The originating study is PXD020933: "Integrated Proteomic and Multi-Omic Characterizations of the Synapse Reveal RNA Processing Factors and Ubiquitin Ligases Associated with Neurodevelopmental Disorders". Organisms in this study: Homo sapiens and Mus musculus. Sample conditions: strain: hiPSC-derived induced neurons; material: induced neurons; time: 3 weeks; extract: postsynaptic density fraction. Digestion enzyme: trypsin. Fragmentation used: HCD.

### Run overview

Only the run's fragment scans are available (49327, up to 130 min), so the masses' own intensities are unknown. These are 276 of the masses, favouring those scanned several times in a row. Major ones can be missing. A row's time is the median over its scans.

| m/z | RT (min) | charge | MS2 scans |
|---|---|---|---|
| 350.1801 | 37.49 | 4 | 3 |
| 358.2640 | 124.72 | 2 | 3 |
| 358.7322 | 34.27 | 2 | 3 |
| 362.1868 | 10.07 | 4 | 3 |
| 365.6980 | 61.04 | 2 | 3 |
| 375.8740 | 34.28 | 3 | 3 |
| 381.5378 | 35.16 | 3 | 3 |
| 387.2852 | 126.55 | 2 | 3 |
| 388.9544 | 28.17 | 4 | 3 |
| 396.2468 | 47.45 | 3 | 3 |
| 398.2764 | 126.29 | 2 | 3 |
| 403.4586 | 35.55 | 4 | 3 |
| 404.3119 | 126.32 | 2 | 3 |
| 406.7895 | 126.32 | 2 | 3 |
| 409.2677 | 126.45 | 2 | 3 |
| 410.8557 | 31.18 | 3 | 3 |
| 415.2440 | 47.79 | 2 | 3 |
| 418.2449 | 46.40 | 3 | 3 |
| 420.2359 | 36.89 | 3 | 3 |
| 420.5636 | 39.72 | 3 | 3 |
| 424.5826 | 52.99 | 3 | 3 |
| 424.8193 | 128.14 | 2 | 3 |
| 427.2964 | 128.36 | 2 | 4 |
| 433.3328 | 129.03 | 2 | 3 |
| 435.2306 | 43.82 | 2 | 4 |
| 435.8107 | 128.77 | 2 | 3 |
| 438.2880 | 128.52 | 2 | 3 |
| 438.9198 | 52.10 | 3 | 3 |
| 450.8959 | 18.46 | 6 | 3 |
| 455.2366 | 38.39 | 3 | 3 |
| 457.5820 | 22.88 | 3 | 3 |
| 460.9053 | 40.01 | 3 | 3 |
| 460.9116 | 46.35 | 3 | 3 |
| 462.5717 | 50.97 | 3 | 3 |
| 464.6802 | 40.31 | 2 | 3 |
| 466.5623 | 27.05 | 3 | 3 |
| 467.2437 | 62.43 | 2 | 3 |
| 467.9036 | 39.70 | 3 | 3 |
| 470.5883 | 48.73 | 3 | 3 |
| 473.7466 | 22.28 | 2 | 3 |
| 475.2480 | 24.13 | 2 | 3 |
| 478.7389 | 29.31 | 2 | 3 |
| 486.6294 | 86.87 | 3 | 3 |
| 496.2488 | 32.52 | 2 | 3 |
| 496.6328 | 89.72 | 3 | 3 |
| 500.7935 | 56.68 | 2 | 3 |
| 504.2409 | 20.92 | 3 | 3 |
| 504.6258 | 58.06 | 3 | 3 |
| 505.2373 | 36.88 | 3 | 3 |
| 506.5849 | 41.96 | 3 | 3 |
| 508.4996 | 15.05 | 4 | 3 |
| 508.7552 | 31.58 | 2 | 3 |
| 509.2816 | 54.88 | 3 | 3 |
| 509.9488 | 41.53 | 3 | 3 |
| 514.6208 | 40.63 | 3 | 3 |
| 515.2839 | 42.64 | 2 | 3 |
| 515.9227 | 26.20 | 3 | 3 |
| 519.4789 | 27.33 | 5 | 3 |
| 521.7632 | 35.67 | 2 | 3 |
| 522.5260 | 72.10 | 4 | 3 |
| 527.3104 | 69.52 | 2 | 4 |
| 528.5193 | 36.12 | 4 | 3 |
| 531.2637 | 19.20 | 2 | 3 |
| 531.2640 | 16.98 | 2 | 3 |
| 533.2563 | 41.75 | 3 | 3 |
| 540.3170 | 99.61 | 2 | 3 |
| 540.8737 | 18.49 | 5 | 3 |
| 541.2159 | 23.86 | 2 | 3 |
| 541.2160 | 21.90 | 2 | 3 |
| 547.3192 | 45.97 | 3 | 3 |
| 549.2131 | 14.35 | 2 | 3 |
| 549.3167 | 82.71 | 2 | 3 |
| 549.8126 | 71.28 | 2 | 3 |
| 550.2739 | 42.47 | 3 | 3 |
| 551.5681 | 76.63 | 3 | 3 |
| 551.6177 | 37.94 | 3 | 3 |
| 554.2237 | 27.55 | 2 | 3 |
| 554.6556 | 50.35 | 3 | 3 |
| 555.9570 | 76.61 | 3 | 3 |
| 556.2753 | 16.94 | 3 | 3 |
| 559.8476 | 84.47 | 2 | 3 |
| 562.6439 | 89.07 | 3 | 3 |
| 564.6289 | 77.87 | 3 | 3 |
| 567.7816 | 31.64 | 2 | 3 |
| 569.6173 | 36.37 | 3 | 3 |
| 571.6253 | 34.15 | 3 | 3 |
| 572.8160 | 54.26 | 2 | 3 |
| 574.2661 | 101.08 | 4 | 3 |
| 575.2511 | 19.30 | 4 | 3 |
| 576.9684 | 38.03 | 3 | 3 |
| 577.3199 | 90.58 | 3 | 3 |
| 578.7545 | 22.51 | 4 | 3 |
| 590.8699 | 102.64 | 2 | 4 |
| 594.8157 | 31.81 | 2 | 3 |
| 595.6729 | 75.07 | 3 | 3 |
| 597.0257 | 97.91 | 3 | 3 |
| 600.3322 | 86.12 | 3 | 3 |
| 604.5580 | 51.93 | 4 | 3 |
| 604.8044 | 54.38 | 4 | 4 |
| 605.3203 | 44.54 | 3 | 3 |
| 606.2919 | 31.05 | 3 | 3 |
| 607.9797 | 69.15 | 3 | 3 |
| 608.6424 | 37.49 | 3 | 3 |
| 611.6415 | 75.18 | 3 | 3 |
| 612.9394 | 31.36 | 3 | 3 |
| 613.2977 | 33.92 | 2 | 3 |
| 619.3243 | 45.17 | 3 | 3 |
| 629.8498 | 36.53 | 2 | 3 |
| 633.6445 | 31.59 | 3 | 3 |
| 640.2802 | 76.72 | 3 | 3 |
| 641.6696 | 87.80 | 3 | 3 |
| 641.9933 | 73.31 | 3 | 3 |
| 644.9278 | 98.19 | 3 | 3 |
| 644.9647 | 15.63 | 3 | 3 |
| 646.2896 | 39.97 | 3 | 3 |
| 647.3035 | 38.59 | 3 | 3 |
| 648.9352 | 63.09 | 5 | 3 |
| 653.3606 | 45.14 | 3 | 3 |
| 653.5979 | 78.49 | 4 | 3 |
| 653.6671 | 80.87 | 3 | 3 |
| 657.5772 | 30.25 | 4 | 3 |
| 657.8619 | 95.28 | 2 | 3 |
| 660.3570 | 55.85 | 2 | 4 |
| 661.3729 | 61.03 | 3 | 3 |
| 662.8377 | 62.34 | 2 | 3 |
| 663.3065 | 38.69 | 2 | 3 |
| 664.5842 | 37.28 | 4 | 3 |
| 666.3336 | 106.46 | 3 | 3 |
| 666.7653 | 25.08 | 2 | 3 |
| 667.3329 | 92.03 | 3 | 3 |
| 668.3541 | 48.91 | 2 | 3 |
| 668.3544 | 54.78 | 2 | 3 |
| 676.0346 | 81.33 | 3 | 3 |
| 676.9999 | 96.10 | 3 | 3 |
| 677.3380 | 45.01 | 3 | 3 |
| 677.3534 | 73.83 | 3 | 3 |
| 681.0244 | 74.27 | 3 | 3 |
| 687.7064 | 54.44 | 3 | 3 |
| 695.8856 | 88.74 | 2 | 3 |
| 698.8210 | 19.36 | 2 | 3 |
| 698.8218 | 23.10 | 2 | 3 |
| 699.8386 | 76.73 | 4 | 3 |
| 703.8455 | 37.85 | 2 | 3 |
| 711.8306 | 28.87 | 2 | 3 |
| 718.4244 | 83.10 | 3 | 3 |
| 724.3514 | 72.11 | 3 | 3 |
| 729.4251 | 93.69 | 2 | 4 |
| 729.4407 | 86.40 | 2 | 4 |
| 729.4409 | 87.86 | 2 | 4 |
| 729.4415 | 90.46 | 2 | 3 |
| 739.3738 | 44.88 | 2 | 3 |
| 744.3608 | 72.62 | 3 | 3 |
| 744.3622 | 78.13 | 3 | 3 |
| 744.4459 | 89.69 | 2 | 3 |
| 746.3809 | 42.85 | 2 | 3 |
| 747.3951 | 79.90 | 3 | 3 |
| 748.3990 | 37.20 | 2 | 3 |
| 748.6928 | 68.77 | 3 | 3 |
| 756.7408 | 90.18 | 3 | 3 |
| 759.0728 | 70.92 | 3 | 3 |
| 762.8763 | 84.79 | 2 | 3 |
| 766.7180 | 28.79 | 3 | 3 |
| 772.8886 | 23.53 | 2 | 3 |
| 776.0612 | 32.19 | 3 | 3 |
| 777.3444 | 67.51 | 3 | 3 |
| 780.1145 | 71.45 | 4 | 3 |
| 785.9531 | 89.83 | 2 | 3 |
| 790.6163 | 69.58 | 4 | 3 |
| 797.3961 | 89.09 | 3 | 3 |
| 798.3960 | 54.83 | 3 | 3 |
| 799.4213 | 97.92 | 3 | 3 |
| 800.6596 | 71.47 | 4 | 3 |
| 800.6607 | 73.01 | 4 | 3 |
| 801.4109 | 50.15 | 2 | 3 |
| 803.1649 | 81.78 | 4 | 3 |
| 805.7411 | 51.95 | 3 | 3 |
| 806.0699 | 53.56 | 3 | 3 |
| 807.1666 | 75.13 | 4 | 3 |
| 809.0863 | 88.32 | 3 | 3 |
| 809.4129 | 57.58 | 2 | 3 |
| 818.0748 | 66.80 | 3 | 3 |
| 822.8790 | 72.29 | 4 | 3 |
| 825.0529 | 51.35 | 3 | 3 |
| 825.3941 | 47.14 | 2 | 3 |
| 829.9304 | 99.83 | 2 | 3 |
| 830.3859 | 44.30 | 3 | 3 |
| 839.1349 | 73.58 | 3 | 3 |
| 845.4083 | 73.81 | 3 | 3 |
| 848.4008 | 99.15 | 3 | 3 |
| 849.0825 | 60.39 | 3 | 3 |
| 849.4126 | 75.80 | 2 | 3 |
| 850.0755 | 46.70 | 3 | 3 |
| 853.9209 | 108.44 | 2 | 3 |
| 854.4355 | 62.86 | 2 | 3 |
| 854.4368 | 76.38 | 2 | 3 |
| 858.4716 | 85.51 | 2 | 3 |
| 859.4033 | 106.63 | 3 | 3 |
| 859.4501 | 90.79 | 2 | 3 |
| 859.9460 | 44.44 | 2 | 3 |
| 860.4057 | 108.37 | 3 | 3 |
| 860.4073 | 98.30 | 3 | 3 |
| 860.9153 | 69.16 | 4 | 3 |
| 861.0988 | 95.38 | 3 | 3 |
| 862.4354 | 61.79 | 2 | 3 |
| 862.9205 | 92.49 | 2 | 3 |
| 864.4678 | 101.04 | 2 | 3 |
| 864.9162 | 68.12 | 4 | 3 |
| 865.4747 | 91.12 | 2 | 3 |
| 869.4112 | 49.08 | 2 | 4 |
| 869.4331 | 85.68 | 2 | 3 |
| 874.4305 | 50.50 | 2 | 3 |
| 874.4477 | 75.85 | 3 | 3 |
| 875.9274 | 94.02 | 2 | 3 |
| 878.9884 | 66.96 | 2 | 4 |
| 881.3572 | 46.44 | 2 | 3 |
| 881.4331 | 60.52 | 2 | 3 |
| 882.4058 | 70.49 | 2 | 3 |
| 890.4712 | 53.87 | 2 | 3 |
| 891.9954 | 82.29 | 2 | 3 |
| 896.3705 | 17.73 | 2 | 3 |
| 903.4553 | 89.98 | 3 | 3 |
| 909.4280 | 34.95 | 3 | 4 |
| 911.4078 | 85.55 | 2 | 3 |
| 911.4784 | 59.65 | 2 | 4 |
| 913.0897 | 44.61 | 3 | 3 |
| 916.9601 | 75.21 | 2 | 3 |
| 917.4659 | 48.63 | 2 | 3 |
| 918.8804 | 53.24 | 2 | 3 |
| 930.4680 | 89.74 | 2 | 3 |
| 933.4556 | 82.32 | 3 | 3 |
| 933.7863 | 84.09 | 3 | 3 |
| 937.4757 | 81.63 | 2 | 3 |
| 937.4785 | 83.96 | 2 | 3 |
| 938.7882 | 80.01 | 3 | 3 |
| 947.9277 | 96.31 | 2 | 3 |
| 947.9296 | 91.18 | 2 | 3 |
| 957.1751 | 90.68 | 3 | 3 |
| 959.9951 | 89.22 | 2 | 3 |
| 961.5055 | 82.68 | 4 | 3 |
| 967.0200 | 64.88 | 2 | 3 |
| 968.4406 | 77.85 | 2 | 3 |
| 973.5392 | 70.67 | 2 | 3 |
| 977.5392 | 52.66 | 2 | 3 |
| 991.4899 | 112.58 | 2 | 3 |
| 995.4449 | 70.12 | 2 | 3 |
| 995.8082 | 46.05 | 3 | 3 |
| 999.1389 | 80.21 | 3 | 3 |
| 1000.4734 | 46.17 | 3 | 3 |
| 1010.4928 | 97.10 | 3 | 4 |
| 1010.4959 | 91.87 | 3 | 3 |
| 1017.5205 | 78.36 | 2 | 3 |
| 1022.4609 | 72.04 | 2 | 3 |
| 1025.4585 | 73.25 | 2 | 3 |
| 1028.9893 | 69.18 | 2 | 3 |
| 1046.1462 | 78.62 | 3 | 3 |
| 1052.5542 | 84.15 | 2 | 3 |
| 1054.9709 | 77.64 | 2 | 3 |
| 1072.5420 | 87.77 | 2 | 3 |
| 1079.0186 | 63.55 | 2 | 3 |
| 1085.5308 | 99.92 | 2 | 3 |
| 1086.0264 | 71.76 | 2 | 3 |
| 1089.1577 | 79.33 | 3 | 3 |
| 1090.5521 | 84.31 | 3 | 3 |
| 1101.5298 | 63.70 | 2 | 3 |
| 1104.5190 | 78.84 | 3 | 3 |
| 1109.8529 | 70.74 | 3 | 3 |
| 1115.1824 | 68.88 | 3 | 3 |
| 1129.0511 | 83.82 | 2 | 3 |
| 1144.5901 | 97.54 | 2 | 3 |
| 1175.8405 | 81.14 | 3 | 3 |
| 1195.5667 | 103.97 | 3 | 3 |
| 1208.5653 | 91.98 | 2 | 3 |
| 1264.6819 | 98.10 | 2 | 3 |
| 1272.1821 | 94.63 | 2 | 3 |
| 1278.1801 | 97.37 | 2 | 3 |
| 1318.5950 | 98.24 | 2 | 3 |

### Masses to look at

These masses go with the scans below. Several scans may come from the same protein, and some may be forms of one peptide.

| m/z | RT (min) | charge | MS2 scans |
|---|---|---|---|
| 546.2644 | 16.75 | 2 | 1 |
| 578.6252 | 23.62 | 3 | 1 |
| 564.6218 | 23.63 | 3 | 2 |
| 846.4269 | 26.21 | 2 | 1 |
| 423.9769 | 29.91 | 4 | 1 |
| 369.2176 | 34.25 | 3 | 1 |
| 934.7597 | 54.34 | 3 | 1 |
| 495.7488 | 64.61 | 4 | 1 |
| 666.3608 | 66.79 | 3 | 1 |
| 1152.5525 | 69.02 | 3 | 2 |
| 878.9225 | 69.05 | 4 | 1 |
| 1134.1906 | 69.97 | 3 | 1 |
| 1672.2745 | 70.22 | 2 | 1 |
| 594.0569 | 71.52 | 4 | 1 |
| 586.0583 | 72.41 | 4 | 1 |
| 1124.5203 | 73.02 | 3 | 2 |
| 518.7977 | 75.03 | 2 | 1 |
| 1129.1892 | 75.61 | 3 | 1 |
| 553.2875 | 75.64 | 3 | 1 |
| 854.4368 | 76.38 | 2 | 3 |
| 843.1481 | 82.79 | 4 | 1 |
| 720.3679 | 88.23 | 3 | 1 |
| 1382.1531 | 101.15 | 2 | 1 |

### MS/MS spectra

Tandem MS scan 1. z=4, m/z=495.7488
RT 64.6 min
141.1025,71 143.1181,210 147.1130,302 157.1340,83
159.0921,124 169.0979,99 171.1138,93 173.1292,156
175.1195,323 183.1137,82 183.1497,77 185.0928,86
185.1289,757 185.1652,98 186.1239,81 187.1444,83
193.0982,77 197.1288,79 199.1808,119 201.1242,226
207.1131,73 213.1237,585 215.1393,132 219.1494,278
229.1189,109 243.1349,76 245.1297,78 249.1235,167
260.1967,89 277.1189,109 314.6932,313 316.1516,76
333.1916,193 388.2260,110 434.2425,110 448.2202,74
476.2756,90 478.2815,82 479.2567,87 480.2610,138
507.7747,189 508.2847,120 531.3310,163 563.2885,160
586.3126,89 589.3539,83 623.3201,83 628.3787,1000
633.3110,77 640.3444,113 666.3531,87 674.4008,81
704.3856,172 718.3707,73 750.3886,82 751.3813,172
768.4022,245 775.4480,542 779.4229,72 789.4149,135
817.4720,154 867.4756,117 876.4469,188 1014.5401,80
Match: GKFQDNFEFVQW(diox)FKK 85%; another sequence or form 15%
From: Microtubule-associated protein RP/EB family member 1 (MAPRE1, Q15691)
Ion assignments: y1 147.1130, y5 768.4022, b3 333.1916, y7(2+) 507.7747, y5-NH3 751.3813, y8-H2O(2+) 563.2885, W immonium 159.0921, y6 867.4756, y4 640.3444, y6(2+) 434.2425, b2-NH3 169.0979, y4-NH3 623.3201, b2 186.1239, y7 1014.5401

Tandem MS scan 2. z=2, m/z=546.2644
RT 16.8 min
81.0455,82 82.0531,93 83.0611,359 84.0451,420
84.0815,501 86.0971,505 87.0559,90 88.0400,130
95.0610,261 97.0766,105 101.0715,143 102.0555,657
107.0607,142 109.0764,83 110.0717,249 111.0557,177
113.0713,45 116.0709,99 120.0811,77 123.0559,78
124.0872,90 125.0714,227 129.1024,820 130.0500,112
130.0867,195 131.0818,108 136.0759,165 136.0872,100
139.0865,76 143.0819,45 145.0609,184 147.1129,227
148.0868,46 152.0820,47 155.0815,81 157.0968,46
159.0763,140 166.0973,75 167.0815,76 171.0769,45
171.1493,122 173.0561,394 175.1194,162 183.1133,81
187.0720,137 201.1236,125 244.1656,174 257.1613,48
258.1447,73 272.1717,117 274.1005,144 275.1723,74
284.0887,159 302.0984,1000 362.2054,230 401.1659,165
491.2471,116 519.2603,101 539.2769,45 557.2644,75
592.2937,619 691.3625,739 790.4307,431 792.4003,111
Match: DGEVVTESQK 99%
From: Peripherin (Prph, A0A2R8W6R6, Mus musculus)
Ion assignments: b3 302.0984, y1-H2O 129.1024, y6 691.3625, E immonium 102.0555, y5 592.2937, K-NH3 immonium 84.0815, y7 790.4307, E-H2O immonium 84.0451, b2 173.0561, y3 362.2054, y1 147.1129, y1-NH3 130.0867, a2 145.0609, b4 401.1659, b3-H2O 284.0887, a3 274.1005, Q immonium 101.0715, a1 88.0400, y4 491.2471, y2 275.1723, y2-NH3 258.1447, y2-H2O 257.1613

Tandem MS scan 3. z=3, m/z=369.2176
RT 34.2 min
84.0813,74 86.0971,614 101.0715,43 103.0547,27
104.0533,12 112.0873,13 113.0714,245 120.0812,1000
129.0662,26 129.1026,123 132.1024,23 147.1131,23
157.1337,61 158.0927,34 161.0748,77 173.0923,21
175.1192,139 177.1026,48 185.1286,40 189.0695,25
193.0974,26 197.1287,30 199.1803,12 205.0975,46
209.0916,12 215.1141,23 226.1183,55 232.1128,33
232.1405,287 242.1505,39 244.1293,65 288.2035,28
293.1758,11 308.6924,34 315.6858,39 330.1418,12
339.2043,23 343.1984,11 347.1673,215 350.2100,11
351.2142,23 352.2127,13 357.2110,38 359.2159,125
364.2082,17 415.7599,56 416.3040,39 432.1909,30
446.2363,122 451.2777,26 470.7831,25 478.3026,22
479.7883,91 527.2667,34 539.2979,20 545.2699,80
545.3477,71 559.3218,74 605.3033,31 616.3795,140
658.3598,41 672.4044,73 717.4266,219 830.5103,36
Match: FGALTAEKLR 99%
From: Acyl-protein thioesterase 2 (LYPLA2, O95372)
Ion assignments: F immonium 120.0812, L/I immonium 86.0971, y6 717.4266, y5 616.3795, y1 175.1192, y6(2+) 359.2159, y9(2+) 479.7883, K-NH3 immonium 84.0813, internal AL-CO 157.1337, y7(2+) 415.7599, a2 177.1026, b2 205.0975, internal GA-CO 101.0715, internal AL 185.1286, internal GAL 242.1505, internal ALTA 357.2110, y7 830.5103, y1-NH3 158.0927, y5(2+) 308.6924, y2 288.2035, internal GA 129.0662, y8(2+) 451.2777, y9-H2O(2+) 470.7831, internal TA 173.0923, R-NH3 immonium 112.0873, internal GALT 343.1984, y6-H2O(2+) 350.2100

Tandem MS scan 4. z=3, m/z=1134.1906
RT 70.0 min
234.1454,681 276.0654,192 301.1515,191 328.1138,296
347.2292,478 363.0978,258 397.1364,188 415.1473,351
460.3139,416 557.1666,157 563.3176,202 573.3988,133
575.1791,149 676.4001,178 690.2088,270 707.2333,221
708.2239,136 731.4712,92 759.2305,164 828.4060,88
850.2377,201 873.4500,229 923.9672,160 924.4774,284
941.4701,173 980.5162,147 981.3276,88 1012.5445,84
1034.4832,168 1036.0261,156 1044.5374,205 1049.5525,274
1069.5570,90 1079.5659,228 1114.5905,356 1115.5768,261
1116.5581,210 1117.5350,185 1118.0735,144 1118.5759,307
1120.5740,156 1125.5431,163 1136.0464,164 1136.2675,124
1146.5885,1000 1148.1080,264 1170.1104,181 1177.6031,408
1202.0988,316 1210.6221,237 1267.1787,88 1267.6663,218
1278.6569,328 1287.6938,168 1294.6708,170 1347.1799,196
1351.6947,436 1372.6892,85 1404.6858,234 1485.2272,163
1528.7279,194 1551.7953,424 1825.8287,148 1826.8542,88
Match: ESESC(cam)DC(cam)LQGFQLTH(cam)SLGGGTGSGM(ox)GTLLISK 90%
From: Tubulin beta-2A chain (TUBB2A, Q13885) (or a close relative)
Ion assignments: y23(2+) 1146.5885, y2 234.1454, y3 347.2292, y15 1351.6947, y17 1551.7953, y4 460.3139, y23-CH4SO(2+) 1114.5905, b4-H2O 415.1473, y24-NH3(2+) 1202.0988, y22(2+) isotope 1118.5759, b3-H2O 328.1138, b6-H2O 690.2088, internal SC(cam)D 363.0978, y24(2+) 1210.6221, y27(2+) 1404.6858, y18(2+) 873.4500, y11 1079.5659, y21(2+) 1044.5374, b7-H2O 850.2377, y26(2+) 1347.1799, internal C(cam)D 276.0654, y14 1294.6708, y15-CH4SO 1287.6938, y19(2+) 923.9672, y21-NH3(2+) 1036.0261, b5-H2O 575.1791, y20(2+) 980.5162, y22(2+) 1118.0735, b6 708.2239, y5 573.3988, y7 731.4712, y25(2+) 1267.1787, b8 981.3276, y27-CH4SO(2+) 1372.6892, y21-CH4SO(2+) 1012.5445

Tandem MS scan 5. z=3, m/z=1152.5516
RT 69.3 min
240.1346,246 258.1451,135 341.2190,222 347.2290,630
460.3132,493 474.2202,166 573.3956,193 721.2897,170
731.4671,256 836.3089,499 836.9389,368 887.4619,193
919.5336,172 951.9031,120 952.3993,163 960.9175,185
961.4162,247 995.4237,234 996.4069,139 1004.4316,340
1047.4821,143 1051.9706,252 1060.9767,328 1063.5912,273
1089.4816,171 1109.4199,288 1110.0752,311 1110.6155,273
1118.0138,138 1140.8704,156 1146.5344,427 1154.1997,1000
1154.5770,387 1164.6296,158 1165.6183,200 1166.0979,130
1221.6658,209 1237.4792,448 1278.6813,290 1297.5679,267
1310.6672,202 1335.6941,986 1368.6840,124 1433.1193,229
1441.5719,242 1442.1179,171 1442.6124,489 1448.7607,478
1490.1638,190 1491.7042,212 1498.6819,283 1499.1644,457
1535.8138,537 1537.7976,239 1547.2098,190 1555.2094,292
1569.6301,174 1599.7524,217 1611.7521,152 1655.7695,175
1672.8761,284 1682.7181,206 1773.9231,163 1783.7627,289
Against scan 4, the neutral mass is about 55.08 Da heavier. Shared peaks include scan 4's y3, y4, y5 and y7.
Match: KESESC(cam)DC(cam)LQGFQLTHSLGGGTGSGMGTLLISK 99%
From: Tubulin beta-2A chain (TUBB2A, Q13885) (or a close relative)
Ion assignments: y15 1335.6941, y3 347.2290, y17 1535.8138, b7 836.3089, y4 460.3132, b28(2+) isotope 1442.6124, y16 1448.7607, b10 1237.4792, precursor-H2O(3+) 1146.5344, y18(2+) 836.9389, b17(2+) 1004.4316, b18(2+) 1060.9767, y23(2+) 1110.0752, b30(2+) 1555.2094, y14 1278.6813, b15 1783.7627, b9 1109.4199, y18 1672.8761, b29(2+) 1498.6819, y11 1063.5912, b25(2+) 1297.5679, y7 731.4671, b18-H2O(2+) 1051.9706, b16(2+) isotope 961.4162, b2-H2O 240.1346, b12 1441.5719, b17-H2O(2+) 995.4237, b28-H2O(2+) 1433.1193, y31(2+) 1599.7524, y29(2+) 1491.7042, y13 1221.6658, b14 1682.7181, y26(2+) 1310.6672, y5 573.3956, y19(2+) 887.4619, b29-NH3(2+) 1490.1638, y30-H2O(2+) 1547.2098, b16(2+) 960.9175, y32-NH3(2+) 1655.7695, b13 1569.6301, y9 919.5336, b19(2+) 1089.4816, b28(2+) 1442.1179, b6 721.2897, b4 474.2202, b16-NH3(2+) 952.3993, y19 1773.9231, y12 1164.6296, b31(2+) 1611.7521, b2 258.1451, b16-H2O(2+) 951.9031

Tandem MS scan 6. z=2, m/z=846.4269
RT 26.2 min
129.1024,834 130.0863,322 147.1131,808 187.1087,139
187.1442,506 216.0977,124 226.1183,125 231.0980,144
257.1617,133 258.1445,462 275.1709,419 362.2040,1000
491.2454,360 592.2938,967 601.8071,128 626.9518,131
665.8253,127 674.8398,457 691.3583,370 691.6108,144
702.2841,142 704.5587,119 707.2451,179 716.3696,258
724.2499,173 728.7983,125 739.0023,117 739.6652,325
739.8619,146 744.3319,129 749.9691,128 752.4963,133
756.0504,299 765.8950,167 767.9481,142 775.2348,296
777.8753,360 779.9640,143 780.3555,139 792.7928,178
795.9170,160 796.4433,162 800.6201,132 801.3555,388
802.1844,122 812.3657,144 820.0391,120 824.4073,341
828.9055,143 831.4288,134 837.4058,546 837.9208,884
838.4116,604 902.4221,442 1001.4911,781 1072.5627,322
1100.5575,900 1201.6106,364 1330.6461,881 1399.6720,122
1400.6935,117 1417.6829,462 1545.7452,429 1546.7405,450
Relative to scan 2, the neutral mass is about 600.33 Da heavier. Shared peaks include that scan's y1, y2, y3, y4, y5 and y6. Shifted by that mass: scan 2's b3 to 902.4221 (b8 here), b4 to 1001.4911 (b9 here).
Match: TIETRDGEVVTESQK 99%
From: Peripherin (Prph, A0A2R8W6R6, Mus musculus)
Ion assignments: y3 362.2040, y5 592.2938, b10 1100.5575, precursor-NH3(2+) 837.9208, b12 1330.6461, y1-H2O 129.1024, y1 147.1131, b9 1001.4911, a2 187.1442, b13 1417.6829, y2-NH3 258.1445, y12(2+) 674.8398, b14 isotope 1546.7405, b8 902.4221, b14 1545.7452, y2 275.1709, y6 691.3583, b11 1201.6106, y4 491.2454, y1-NH3 130.0863, a10 1072.5627, b6 716.3696, internal ET 231.0980, y2-H2O 257.1617, b12(2+) 665.8253, internal SQ 216.0977, b13-H2O 1399.6720

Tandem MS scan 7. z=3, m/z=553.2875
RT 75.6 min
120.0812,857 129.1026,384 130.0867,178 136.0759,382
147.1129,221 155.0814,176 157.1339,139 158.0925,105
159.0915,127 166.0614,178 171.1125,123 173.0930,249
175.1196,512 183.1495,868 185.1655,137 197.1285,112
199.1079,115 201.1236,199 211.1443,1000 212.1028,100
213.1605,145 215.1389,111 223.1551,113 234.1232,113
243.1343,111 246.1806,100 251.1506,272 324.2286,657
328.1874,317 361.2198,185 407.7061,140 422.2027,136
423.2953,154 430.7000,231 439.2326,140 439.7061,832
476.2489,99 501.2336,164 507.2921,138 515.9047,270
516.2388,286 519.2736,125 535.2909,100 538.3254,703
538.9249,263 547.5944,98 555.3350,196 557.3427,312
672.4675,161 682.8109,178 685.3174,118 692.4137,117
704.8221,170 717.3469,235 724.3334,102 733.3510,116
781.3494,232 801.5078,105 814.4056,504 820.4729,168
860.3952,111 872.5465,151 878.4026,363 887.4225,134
Match: (+26)-AILVDLEPGTM(ox)DSVR 90%
From: Tubulin beta-2A chain (TUBB2A, Q13885) (or a close relative)
Ion assignments: b2 211.1443, a2 183.1495, y8(2+) 439.7061, b5 538.3254, b3 324.2286, y1 175.1196, y8-CH4SO 814.4056, y8 878.4026, internal LVD 328.1874, y7 781.3494, y8-H2O(2+) 430.7000, y3 361.2198, b4 423.2953, y8-CH4SO(2+) 407.7061, y8-H2O 860.3952, y1-NH3 158.0925, y6 724.3334, y4 476.2489

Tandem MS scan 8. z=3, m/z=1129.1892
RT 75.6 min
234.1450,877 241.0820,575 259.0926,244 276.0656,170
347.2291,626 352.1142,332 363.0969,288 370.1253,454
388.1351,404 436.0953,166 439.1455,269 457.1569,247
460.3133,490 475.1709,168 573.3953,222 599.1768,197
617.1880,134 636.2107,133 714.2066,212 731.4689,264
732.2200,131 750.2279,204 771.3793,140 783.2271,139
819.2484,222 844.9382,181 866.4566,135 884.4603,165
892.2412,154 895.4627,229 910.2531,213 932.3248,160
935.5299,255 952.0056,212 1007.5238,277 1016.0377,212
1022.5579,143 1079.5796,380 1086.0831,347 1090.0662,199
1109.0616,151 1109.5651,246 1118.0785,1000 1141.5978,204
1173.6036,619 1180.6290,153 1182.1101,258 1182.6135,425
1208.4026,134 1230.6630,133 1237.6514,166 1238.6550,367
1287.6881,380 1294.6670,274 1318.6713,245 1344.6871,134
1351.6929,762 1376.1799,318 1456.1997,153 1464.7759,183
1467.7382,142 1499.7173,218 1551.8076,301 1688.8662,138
Compared with scan 4, this peptide measures about 15.00 Da lighter. Shared peaks include that scan's y3, y4, y5, y7, y11, y14, y15 and y17.
Match: (ac)-ESESC(cam)DC(cam)LQGFQLTHSLGGGTGSGM(ox)GTLLISK 85%; another sequence or form 15%
From: Tubulin beta-2A chain (TUBB2A, Q13885) (or a close relative)
Ion assignments: y23(2+) 1118.0785, y2 234.1450, y15 1351.6929, y3 347.2291, y24-NH3(2+) 1173.6036, b2-H2O 241.0820, y4 460.3133, b3-H2O 370.1253, y24(2+) isotope 1182.6135, b3 388.1351, y11 1079.5796, y15-CH4SO 1287.6881, y25(2+) 1238.6550, y23-CH4SO(2+) 1086.0831, y27(2+) 1376.1799, y17 1551.8076, internal SC(cam)D 363.0969, y21-NH3(2+) 1007.5238, y14 1294.6670, y7 731.4689, y24(2+) 1182.1101, y9 935.5299, b4-H2O 457.1569, y23-NH3(2+) 1109.5651, y26(2+) 1318.6713, b2 259.0926, y19(2+) 895.4627, y5 573.3953, y29(2+) 1499.7173, b7 910.2531, y20(2+) 952.0056, y21(2+) 1016.0377, b6 750.2279, y16 1464.7759, y18(2+) 844.9382, internal C(cam)D 276.0656, b4 475.1709, y13 1237.6514, internal C(cam)DC(cam) 436.0953, b7-H2O 892.2412, y28(2+) 1456.1997, y12 1180.6290, y23-H2O(2+) 1109.0616, y10 1022.5579, y18 1688.8662, b5-H2O 617.1880, b6-H2O 732.2200

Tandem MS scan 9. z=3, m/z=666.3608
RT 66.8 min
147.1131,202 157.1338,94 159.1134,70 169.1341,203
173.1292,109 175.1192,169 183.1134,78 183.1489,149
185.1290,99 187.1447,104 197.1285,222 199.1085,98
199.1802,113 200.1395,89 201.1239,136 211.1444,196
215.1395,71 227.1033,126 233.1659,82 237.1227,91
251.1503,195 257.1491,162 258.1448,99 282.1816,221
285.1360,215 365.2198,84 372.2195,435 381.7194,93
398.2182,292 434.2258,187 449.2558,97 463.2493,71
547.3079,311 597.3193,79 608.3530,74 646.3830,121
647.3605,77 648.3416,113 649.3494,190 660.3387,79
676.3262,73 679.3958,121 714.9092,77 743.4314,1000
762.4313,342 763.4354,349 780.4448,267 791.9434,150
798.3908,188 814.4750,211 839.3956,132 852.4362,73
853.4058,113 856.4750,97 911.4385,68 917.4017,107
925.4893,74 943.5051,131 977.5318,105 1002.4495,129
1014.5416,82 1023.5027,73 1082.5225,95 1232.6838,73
Match: not identified

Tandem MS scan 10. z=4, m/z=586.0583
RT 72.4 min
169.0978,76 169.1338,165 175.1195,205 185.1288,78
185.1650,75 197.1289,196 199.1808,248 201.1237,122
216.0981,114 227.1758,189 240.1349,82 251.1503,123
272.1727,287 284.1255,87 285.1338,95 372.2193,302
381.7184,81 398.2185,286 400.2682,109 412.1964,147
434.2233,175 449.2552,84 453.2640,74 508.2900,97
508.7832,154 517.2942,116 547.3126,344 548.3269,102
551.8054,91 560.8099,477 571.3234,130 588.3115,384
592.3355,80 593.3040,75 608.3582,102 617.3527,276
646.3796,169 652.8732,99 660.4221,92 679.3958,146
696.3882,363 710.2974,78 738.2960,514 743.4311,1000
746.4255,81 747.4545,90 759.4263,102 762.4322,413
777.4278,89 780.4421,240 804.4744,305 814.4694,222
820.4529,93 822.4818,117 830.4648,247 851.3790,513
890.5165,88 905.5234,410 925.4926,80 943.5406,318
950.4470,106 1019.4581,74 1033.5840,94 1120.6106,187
Match: NDWHGGAIVSALSQTGSLFKPR 99%
From: Small ribosomal subunit protein mS29 (DAP3, P51398)
Ion assignments: b7 738.2960, b8 851.3790, y10(2+) 560.8099, y8 905.5234, y13(2+) 696.3882, y7 804.4744, y2 272.1727, y11(2+) 617.3527, y1 175.1195, y10 1120.6106, y9-NH3(2+) 508.7832, y9(2+) 517.2942, y3 400.2682, b9 950.4470, y12(2+) 652.8732, y9-H2O(2+) 508.2900, y9 1033.5840, y5 660.4221, y10-H2O(2+) 551.8054, y6 747.4545, a7 710.2974, y8(2+) 453.2640
Apparently also in the isolation window: IHFPLATYAPVISAEK, 3+, precursor 586.33. Ions: b2 251.1503, b3 398.2185, y4 434.2233, y5 547.3126, b5 608.3582, y6 646.3796, b6 679.3958, y7 743.4311, b7 780.4421, y8 814.4694

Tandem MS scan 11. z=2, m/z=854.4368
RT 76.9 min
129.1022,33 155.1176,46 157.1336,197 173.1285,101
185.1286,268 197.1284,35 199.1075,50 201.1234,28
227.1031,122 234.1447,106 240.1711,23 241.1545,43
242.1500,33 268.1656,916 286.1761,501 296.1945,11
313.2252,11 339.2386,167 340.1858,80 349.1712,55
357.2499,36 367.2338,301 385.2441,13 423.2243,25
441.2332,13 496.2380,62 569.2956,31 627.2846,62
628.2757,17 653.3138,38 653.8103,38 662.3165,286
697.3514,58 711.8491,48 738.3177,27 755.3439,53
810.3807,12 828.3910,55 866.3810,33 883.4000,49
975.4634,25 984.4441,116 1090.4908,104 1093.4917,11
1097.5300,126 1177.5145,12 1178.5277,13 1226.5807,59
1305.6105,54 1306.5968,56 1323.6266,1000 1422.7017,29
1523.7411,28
Match: ALTVPELTQQMFDSK 99%
From: Tubulin beta-2A chain (TUBB2A, Q13885) (or a close relative)
Ion assignments: y11 1323.6266, b3-H2O 268.1656, b3 286.1761, b4-H2O 367.2338, y11(2+) 662.3165, b2 185.1286, a2 157.1336, y9 1097.5300, internal PE 227.1031, y8 984.4441, y2 234.1447, internal TV-CO 173.1285, internal PEL 340.1858, y4 496.2380, y5 627.2846, y10 1226.5807, internal PELTQQ 697.3514, y11-NH3 1306.5968, y3 349.1712, y11-H2O 1305.6105, y6 755.3439, internal PE-CO 199.1075, y7 883.4000, y12(2+) 711.8491, y11-NH3(2+) 653.8103, y11-H2O(2+) 653.3138, a4 357.2499, internal VP 197.1284, y1-H2O 129.1022, y7-NH3 866.3810, internal PELTQ 569.2956, y12 1422.7017, internal TV 201.1234, y13 1523.7411, y6-NH3 738.3177, internal PELT 441.2332, b4 385.2441

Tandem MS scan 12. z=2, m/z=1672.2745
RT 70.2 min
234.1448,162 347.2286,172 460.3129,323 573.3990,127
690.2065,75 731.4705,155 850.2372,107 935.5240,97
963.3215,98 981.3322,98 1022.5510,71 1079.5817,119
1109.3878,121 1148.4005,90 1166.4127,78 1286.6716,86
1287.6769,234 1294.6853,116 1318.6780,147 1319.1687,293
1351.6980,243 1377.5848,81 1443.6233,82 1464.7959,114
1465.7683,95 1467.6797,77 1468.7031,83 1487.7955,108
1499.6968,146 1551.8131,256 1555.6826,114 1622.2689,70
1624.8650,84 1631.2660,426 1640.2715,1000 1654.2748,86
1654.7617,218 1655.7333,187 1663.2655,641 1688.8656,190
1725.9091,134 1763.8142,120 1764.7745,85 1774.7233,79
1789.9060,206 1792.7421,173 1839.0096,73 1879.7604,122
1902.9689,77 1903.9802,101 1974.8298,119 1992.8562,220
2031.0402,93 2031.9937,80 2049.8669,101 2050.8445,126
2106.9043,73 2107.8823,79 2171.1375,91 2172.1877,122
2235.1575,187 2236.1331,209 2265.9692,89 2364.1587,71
Against scan 4, this peptide measures about 57.02 Da lighter. Recurring here: scan 4's y3, y4, y5, y7, y11, y14, y15 and y17. Moved by the same mass, divided by the ion's charge: that scan's y26(2+) to 1318.6780.
Match: ESESC(cam)DC(cam)LQGFQLTHSLGGGTGSGM(ox)GTLLISK 99%
From: Tubulin beta-2A chain (TUBB2A, Q13885) (or a close relative)
Ion assignments: precursor-CH4SO(2+) 1640.2715, precursor-H2O(2+) 1663.2655, y4 460.3129, y26(2+) isotope 1319.1687, y17 1551.8131, y15 1351.6980, b17 1992.8562, y19 1789.9060, y18 1688.8656, y23 2235.1575, b15 1792.7421, y3 347.2286, y2 234.1448, y7 731.4705, y26(2+) 1318.6780, y29(2+) 1499.6968, y19-CH4SO 1725.9091, y5 573.3990, b16 1879.7604, b9 1109.3878, b17-H2O 1974.8298, y11 1079.5817, y14 1294.6853, y16 1464.7959, b30(2+) 1555.6826, b7-H2O 850.2372, y20 isotope 1903.9802, b18 2049.8669, b8-H2O 963.3215, b8 981.3322, y9 935.5240, y21 2031.0402, y23-CH4SO 2171.1375, b10-H2O 1148.4005, y26-CH4SO(2+) 1286.6716, y18-CH4SO 1624.8650, b27-NH3(2+) 1377.5848, b15-H2O 1774.7233, b10 1166.4127, y20 1902.9689, b6-H2O 690.2065, b19 2106.9043, y20-CH4SO 1839.0096, y10 1022.5510

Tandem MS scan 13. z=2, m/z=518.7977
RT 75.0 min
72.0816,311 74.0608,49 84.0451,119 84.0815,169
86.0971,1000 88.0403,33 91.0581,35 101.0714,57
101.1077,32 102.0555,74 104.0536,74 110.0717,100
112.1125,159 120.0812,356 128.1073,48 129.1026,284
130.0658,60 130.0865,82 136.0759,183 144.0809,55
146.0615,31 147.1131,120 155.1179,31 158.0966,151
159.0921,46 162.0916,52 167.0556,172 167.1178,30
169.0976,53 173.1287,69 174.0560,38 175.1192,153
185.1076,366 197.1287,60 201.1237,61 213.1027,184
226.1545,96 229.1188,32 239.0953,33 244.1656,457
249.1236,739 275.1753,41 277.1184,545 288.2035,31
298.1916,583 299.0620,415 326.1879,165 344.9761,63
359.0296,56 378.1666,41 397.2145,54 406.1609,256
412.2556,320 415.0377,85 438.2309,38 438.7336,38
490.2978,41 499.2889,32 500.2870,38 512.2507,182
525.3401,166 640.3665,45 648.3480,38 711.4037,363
Match: (+26)-IWADIPAPK 85%; another sequence or form 15%
From: Alpha-aminoadipic semialdehyde dehydrogenase (ALDH7A1, P49419)
Ion assignments: L/I immonium 86.0971, a2 298.1916, y2 244.1656, y7 711.4037, y4 412.2556, y1-H2O 129.1026, b4 512.2507, K-NH3 immonium 84.0815, y5 525.3401, b2 326.1879, a1 112.1125, y1 147.1131, y2-H2O 226.1545, y1-NH3 130.0865, W immonium 159.0921, y6 640.3665, D immonium 88.0403, K immonium 101.1077

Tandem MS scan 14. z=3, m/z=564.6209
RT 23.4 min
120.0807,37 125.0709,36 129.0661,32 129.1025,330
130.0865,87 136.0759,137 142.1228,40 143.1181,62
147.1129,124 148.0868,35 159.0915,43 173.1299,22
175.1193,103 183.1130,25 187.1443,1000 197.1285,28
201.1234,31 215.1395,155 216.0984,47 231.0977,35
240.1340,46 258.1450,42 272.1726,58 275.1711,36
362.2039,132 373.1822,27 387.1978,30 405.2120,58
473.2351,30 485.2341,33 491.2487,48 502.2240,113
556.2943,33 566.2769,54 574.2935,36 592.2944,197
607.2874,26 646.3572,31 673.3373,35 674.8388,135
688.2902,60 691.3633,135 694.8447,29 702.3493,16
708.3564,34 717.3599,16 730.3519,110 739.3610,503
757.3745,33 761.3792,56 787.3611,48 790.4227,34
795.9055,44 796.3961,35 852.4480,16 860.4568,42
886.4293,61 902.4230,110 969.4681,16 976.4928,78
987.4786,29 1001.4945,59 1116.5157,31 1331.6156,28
The same neutral mass as scan 6, at another charge, but 3 min earlier. The peaks in common include that scan's b9, y1, y2, y3, y4, y5, y6 and y12(2+).
Match: TIETRDGEVVTESQK 99%
From: Peripherin (Prph, A0A2R8W6R6, Mus musculus)
Ion assignments: a2 187.1443, y13(2+) 739.3610, y1-H2O 129.1025, y5 592.2944, b2 215.1395, y12(2+) 674.8388, y6 691.3633, y3 362.2039, y1 147.1129, internal ETRD 502.2240, y13-H2O(2+) 730.3519, b8 902.4230, y1-NH3 130.0865, y9 976.4928, b9 1001.4945, y4 491.2487, internal SQ 216.0984, y14(2+) 795.9055, y2-NH3 258.1450, y2 275.1711, internal ET 231.0977, internal VT 201.1234, y4-H2O 473.2351, b7(2+) 387.1978, b2-H2O 197.1285, internal TRD 373.1822, internal VT-H2O 183.1130, internal VT-CO 173.1299

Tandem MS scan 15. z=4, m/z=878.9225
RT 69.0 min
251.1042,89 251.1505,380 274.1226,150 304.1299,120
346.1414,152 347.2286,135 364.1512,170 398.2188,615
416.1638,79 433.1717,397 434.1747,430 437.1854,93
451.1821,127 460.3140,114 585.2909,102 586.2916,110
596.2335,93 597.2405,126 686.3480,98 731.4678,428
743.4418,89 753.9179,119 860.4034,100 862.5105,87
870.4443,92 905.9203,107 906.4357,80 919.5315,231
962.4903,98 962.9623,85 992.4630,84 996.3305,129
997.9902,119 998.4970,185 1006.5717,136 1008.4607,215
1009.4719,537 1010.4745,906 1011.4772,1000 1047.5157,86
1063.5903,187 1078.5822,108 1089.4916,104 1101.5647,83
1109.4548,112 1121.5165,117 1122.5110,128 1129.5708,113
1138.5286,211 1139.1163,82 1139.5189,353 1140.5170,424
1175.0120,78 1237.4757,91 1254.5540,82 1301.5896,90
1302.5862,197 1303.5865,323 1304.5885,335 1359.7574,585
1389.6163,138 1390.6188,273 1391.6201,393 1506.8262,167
Match: KESESC(cam)DC(cam)LQGFQLTH(cam)SLGGGTGSGMGTLLISK 30%; another sequence or form 70%
From: Tubulin beta-2A chain (TUBB2A, Q13885) (or a close relative), if the peptide is right
Ion assignments: y7 731.4678, b26(2+) 1391.6201, y9 919.5315, y11 1063.5903, y10 1006.5717, y3 347.2286, b8 996.3305, y4 460.3140, y23-H2O(2+) 1129.5708, b18(2+) 1089.4916, b10 1237.4757, y8 862.5105, y22-NH3(2+) 1101.5647, b21(2+) 1175.0120

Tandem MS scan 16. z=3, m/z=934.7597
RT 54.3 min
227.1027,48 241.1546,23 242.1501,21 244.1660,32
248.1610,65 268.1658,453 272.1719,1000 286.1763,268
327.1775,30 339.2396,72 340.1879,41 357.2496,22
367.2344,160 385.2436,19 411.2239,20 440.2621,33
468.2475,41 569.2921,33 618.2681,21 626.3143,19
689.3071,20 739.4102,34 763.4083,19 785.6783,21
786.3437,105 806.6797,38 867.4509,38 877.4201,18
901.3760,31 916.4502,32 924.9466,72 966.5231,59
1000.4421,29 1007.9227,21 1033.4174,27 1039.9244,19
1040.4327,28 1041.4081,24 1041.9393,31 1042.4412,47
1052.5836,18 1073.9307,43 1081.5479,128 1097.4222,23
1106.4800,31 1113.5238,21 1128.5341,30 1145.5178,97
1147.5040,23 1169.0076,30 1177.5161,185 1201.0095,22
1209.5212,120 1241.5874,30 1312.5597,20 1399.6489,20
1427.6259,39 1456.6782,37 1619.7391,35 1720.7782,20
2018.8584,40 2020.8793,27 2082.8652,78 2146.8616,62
Match: ALTVPELTQQM(ox)FDSKNMM(diox)AAC(cam)DPR 20%; ALTVPELTQQM(ox)FDSKNM(diox)MAAC(cam)DPR 20%; another sequence or form 60%
These differ only in where the modification sits.
From: Tubulin beta-2A chain (TUBB2A, Q13885) (or a close relative), if the peptide is right
Ion assignments for the first candidate: y2 272.1719, b3-H2O 268.1658, b3 286.1763, y20-CH4SO(2+) 1177.5161, b4-H2O 367.2344, y20(2+) 1209.5212, internal PE 227.1027, internal PEL 340.1879, internal PELTQ 569.2921, b20(2+) 1128.5341, y17(2+) isotope 1040.4327, y9 1097.4222, a4 357.2496, y20-NH3(2+) 1201.0095, y5 618.2681, y17-CH4SO(2+) 1007.9227, y11 1312.5597, y6 689.3071, b4 385.2436, y17(2+) 1039.9244

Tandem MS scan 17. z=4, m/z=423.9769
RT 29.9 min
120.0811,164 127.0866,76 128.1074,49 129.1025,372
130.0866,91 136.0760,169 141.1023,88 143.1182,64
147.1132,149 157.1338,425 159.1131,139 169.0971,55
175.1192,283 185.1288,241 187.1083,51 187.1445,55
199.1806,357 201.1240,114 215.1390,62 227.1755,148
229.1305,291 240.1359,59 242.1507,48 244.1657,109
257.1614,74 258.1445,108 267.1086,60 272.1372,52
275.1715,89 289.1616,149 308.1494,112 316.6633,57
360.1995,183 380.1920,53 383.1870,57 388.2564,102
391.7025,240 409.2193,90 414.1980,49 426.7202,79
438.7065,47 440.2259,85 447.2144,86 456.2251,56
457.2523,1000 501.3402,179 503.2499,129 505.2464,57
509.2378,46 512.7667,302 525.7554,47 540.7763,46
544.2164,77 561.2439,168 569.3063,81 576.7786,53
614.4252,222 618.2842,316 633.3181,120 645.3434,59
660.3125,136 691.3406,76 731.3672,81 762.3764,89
Match: ALIEHEMKNGIPANR 90%
From: Acyl-protein thioesterase 2 (LYPLA2, O95372)
Ion assignments: y4 457.2523, a2 157.1338, y4(2+) 229.1305, y1 175.1192, b2 185.1288, y3 360.1995, y2 289.1616, y4-NH3 440.2259, internal IEH 380.1920, y2-NH3 272.1372, internal IEHE 509.2378

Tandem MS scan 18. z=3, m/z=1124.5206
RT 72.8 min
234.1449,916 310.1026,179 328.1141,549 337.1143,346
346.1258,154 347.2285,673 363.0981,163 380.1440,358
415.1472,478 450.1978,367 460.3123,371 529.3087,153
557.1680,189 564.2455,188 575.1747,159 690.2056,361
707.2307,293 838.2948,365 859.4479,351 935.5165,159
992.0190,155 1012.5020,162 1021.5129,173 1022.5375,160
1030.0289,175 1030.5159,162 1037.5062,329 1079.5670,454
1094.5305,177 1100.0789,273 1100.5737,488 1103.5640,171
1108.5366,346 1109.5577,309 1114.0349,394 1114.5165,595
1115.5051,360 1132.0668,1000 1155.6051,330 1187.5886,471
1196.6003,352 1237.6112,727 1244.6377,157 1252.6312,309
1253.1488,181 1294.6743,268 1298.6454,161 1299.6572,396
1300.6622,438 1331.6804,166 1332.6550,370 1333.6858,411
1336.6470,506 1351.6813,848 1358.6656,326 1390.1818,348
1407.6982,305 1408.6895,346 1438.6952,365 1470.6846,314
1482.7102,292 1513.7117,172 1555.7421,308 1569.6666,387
Match: ESESC(cam)DC(cam)LQGFQLTHS(fo)LGGGTGSGM(ox)GTLLISK 30%; ESESC(cam)DC(cam)LQGFQLT(fo)HSLGGGTGSGM(ox)GTLLISK 10%; another sequence or form 60%
These differ only in where the modification sits.
From: Tubulin beta-2A chain (TUBB2A, Q13885) (or a close relative), if the peptide is right
Ion assignments for the first candidate: y23(2+) 1132.0668, y2 234.1449, y15 1351.6813, y3 347.2285, b3-H2O 328.1141, y23-CH4SO(2+) isotope 1100.5737, b4-H2O 415.1472, y24-NH3(2+) 1187.5886, y11 1079.5670, y26-CH4SO(2+) 1300.6622, y15-H2O 1333.6858, b30(2+) 1569.6666, y4 460.3123, y26(2+) 1332.6550, b6-H2O 690.2056, y27(2+) 1390.1818, y25(2+) 1252.6312, y23-CH4SO(2+) 1100.0789, y14 1294.6743, y21(2+) 1030.0289, y21-NH3(2+) 1021.5129, y29(2+) 1513.7117, y22(2+) 1103.5640, internal SC(cam)D 363.0981, y10 1022.5375, y9 935.5165, b5-H2O 575.1747, b3 346.1258

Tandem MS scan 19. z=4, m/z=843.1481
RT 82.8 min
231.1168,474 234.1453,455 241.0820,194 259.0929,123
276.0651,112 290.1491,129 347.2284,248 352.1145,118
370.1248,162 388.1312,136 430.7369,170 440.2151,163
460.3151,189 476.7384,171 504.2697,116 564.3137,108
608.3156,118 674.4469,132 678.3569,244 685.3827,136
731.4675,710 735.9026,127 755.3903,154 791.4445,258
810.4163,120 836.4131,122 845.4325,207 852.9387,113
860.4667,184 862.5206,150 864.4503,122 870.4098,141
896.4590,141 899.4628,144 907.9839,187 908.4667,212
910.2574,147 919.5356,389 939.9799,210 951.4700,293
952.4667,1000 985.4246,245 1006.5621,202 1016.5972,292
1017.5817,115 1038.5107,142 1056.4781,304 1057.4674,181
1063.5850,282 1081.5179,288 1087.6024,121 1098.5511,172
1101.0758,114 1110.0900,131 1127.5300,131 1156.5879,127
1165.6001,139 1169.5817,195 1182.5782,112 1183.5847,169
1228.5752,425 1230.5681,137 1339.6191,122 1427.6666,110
Match: (ac)-ESESC(cam)DC(cam)LQGFQLTHSLGGGTGSGMGTLLISK 40%; another sequence or form 60%
From: Tubulin beta-2A chain (TUBB2A, Q13885) (or a close relative), if the peptide is right
Ion assignments: y7 731.4675, y2 234.1453, y9 919.5356, y11 1063.5850, y3 347.2284, y10 1006.5621, b2-H2O 241.0820, y4 460.3151, b3-H2O 370.1248, b7 910.2574, y24-NH3(2+) 1165.6001, y6 674.4469, y23(2+) 1110.0900, b2 259.0929, y23-H2O(2+) 1101.0758

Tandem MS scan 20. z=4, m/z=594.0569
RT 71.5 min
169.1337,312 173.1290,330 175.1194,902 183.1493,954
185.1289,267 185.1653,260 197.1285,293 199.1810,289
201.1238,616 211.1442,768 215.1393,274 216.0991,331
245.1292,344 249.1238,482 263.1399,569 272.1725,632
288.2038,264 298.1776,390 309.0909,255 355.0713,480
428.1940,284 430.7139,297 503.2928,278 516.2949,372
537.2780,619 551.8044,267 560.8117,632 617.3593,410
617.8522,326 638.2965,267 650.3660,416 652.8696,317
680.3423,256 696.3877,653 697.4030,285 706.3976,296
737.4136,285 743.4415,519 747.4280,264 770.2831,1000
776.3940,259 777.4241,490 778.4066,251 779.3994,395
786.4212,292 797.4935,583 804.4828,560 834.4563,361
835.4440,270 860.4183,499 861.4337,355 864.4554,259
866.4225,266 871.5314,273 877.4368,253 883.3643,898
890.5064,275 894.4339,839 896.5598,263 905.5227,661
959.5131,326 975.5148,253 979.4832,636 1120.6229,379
Match: NDW(diox)HGGAIVSALSQTGSLFKPR 35%; another sequence or form 65%
From: Small ribosomal subunit protein mS29 (DAP3, P51398), if the peptide is right
Ion assignments: b7 770.2831, y1 175.1194, b8 883.3643, y8 905.5227, y13(2+) 696.3877, y2 272.1725, y10(2+) 560.8117, y7 804.4828, y11(2+) 617.3593, y10 1120.6229, y12(2+) 652.8696, y14-NH3(2+) 737.4136, y10-H2O(2+) 551.8044

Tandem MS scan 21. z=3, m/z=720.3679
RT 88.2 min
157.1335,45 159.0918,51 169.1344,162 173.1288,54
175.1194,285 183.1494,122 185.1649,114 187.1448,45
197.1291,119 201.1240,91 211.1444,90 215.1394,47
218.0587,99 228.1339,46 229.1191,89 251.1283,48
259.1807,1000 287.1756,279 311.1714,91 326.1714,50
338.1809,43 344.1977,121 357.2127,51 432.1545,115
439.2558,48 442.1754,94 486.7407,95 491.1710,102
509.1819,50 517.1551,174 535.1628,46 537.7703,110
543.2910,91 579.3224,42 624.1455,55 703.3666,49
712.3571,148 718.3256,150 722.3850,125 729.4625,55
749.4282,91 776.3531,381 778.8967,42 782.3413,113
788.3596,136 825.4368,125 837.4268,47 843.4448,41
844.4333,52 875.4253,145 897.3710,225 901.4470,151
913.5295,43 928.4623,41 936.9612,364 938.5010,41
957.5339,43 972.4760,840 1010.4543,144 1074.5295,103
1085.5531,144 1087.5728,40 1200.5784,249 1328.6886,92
Match: TLLQQLDC(cam)LDQEREELR 90%
From: Coiled-coil domain-containing protein 157 (Ccdc157, Q5SPX1, Mus musculus)
Ion assignments: b8 972.4760, y1 175.1194, b10 1200.5784, b9 1085.5531, y12(2+) 788.3596, b2-H2O 197.1291, y8(2+) 537.7703, y8 1074.5295, b4-NH3 439.2558, b2 215.1394, a2 187.1448

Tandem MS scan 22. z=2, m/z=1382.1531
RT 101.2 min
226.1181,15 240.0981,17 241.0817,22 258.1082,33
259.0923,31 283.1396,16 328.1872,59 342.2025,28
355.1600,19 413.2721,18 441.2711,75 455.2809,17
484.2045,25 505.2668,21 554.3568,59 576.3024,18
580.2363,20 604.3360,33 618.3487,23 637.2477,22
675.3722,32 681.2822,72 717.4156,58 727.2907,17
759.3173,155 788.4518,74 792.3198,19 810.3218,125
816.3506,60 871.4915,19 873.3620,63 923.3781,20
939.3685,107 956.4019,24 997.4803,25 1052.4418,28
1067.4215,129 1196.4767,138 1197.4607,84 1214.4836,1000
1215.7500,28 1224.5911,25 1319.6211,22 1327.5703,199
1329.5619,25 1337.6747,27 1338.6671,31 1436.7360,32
Match: IVDILYATDEGFVIPDEGGPQEEQE 90%
From: Microtubule-associated protein RP/EB family member 1 (MAPRE1, Q15691)
Ion assignments: y11 1214.4836, y12 1327.5703, y6 759.3173, y11-H2O 1196.4767, y11-NH3 1197.4607, b4 441.2711, b7 788.4518, y8 873.3620, b5 554.3568, b3 328.1872, b6 717.4156, y2-H2O 258.1082, b13 1436.7360, y2-NH3 259.0923, b12 isotope 1338.6671, internal DIL 342.2025, b12 1337.6747, internal PQEE 484.2045, internal DILY 505.2668, b8-H2O 871.4915, internal PQE 355.1600, internal GPQ 283.1396, internal PQ 226.1181

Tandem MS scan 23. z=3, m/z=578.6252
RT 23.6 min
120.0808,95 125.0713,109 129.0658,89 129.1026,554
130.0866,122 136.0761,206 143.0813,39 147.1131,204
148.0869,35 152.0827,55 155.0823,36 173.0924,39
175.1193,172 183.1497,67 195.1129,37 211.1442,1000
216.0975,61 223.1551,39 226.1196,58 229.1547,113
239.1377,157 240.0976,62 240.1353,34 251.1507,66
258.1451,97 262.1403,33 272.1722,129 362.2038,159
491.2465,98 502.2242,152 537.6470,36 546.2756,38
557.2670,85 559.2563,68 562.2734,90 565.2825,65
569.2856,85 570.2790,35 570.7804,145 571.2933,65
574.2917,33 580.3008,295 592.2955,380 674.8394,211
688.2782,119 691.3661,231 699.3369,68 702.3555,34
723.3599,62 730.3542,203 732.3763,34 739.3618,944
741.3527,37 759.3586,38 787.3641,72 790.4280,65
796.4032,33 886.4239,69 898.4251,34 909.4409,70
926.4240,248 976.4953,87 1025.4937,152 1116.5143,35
Against scan 14, the neutral mass is about 42.01 Da heavier. The peaks in common include that scan's y1, y3, y4, y5, y6, y9, y12(2+) and y13(2+).
Match: (ac)-TIETRDGEVVTESQK 90%
From: Peripherin (Prph, A0A2R8W6R6, Mus musculus)
Ion assignments: y13(2+) 739.3618, y1-H2O 129.1026, y5 592.2955, b8-H2O 926.4240, y6 691.3661, y12(2+) 674.8394, y1 147.1131, b13(2+) 730.3542, y3 362.2038, b2-H2O 239.1377, b9-H2O 1025.4937, internal ETRD 502.2242, y1-NH3 130.0866, a2 229.1547, y4 491.2465, y2-NH3 258.1451, y9 976.4953, y7 790.4280, internal SQ 216.0975, y3-NH3(2+) 173.0924

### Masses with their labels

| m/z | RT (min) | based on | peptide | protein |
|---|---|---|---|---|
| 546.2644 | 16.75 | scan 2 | DGEVVTESQK | Prph |
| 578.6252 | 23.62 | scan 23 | (ac)-TIETRDGEVVTESQK | Prph |
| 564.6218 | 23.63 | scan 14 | TIETRDGEVVTESQK | Prph |
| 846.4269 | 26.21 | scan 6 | TIETRDGEVVTESQK | Prph |
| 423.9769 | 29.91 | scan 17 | ALIEHEMKNGIPANR | LYPLA2 |
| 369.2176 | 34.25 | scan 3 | FGALTAEKLR | LYPLA2 |
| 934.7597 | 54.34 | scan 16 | ALTVPELTQQM(ox)FDSKNMM(diox)AAC(cam)DPR (only a guess) | TUBB2A (or a close relative), if the peptide is right |
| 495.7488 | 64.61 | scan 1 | GKFQDNFEFVQW(diox)FKK | MAPRE1 |
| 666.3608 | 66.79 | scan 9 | unknown | - |
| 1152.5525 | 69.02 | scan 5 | KESESC(cam)DC(cam)LQGFQLTHSLGGGTGSGMGTLLISK | TUBB2A (or a close relative) |
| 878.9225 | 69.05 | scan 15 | KESESC(cam)DC(cam)LQGFQLTH(cam)SLGGGTGSGMGTLLISK (only a guess) | TUBB2A (or a close relative), if the peptide is right |
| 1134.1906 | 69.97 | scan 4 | ESESC(cam)DC(cam)LQGFQLTH(cam)SLGGGTGSGM(ox)GTLLISK | TUBB2A (or a close relative) |
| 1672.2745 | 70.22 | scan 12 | ESESC(cam)DC(cam)LQGFQLTHSLGGGTGSGM(ox)GTLLISK | TUBB2A (or a close relative) |
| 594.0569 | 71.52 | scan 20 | NDW(diox)HGGAIVSALSQTGSLFKPR (only a guess) | DAP3, if the peptide is right |
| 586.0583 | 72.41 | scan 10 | NDWHGGAIVSALSQTGSLFKPR | DAP3 |
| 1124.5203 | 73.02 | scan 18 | ESESC(cam)DC(cam)LQGFQLTHS(fo)LGGGTGSGM(ox)GTLLISK (only a guess) | TUBB2A (or a close relative), if the peptide is right |
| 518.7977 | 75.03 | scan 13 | (+26)-IWADIPAPK | ALDH7A1 |
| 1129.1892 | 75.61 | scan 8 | (ac)-ESESC(cam)DC(cam)LQGFQLTHSLGGGTGSGM(ox)GTLLISK | TUBB2A (or a close relative) |
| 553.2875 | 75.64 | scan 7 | (+26)-AILVDLEPGTM(ox)DSVR | TUBB2A (or a close relative) |
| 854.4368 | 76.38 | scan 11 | ALTVPELTQQMFDSK | TUBB2A (or a close relative) |
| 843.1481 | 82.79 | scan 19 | (ac)-ESESC(cam)DC(cam)LQGFQLTHSLGGGTGSGMGTLLISK (only a guess) | TUBB2A (or a close relative), if the peptide is right |
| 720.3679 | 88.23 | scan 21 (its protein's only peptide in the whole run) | TLLQQLDC(cam)LDQEREELR | Ccdc157 (rests on one peptide) |
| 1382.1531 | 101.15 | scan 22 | IVDILYATDEGFVIPDEGGPQEEQE | MAPRE1 |

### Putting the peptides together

- Scans 1 and 22: 2 peptides of Microtubule-associated protein RP/EB family member 1 (MAPRE1, Q15691). These scans cover residues 99-113 and 242-266 of its 268 residues.
- Scans 2, 6, 14 and 23: 2 peptides of Peripherin (Prph, A0A2R8W6R6, Mus musculus). These scans cover residues 478-492 of its 506 residues.
- Scans 3 and 17: 2 peptides of Acyl-protein thioesterase 2 (LYPLA2, O95372). These scans cover residues 101-115 and 183-192 of its 231 residues.
- Scans 4, 5, 7, 8, 11 and 12: 4 peptides of Tubulin beta-2A chain (TUBB2A, Q13885). These scans cover residues 63-77, 122-154 and 283-297 of its 445 residues. Each could also come from a close relative. Scans 15, 16, 18 and 19 may belong here too.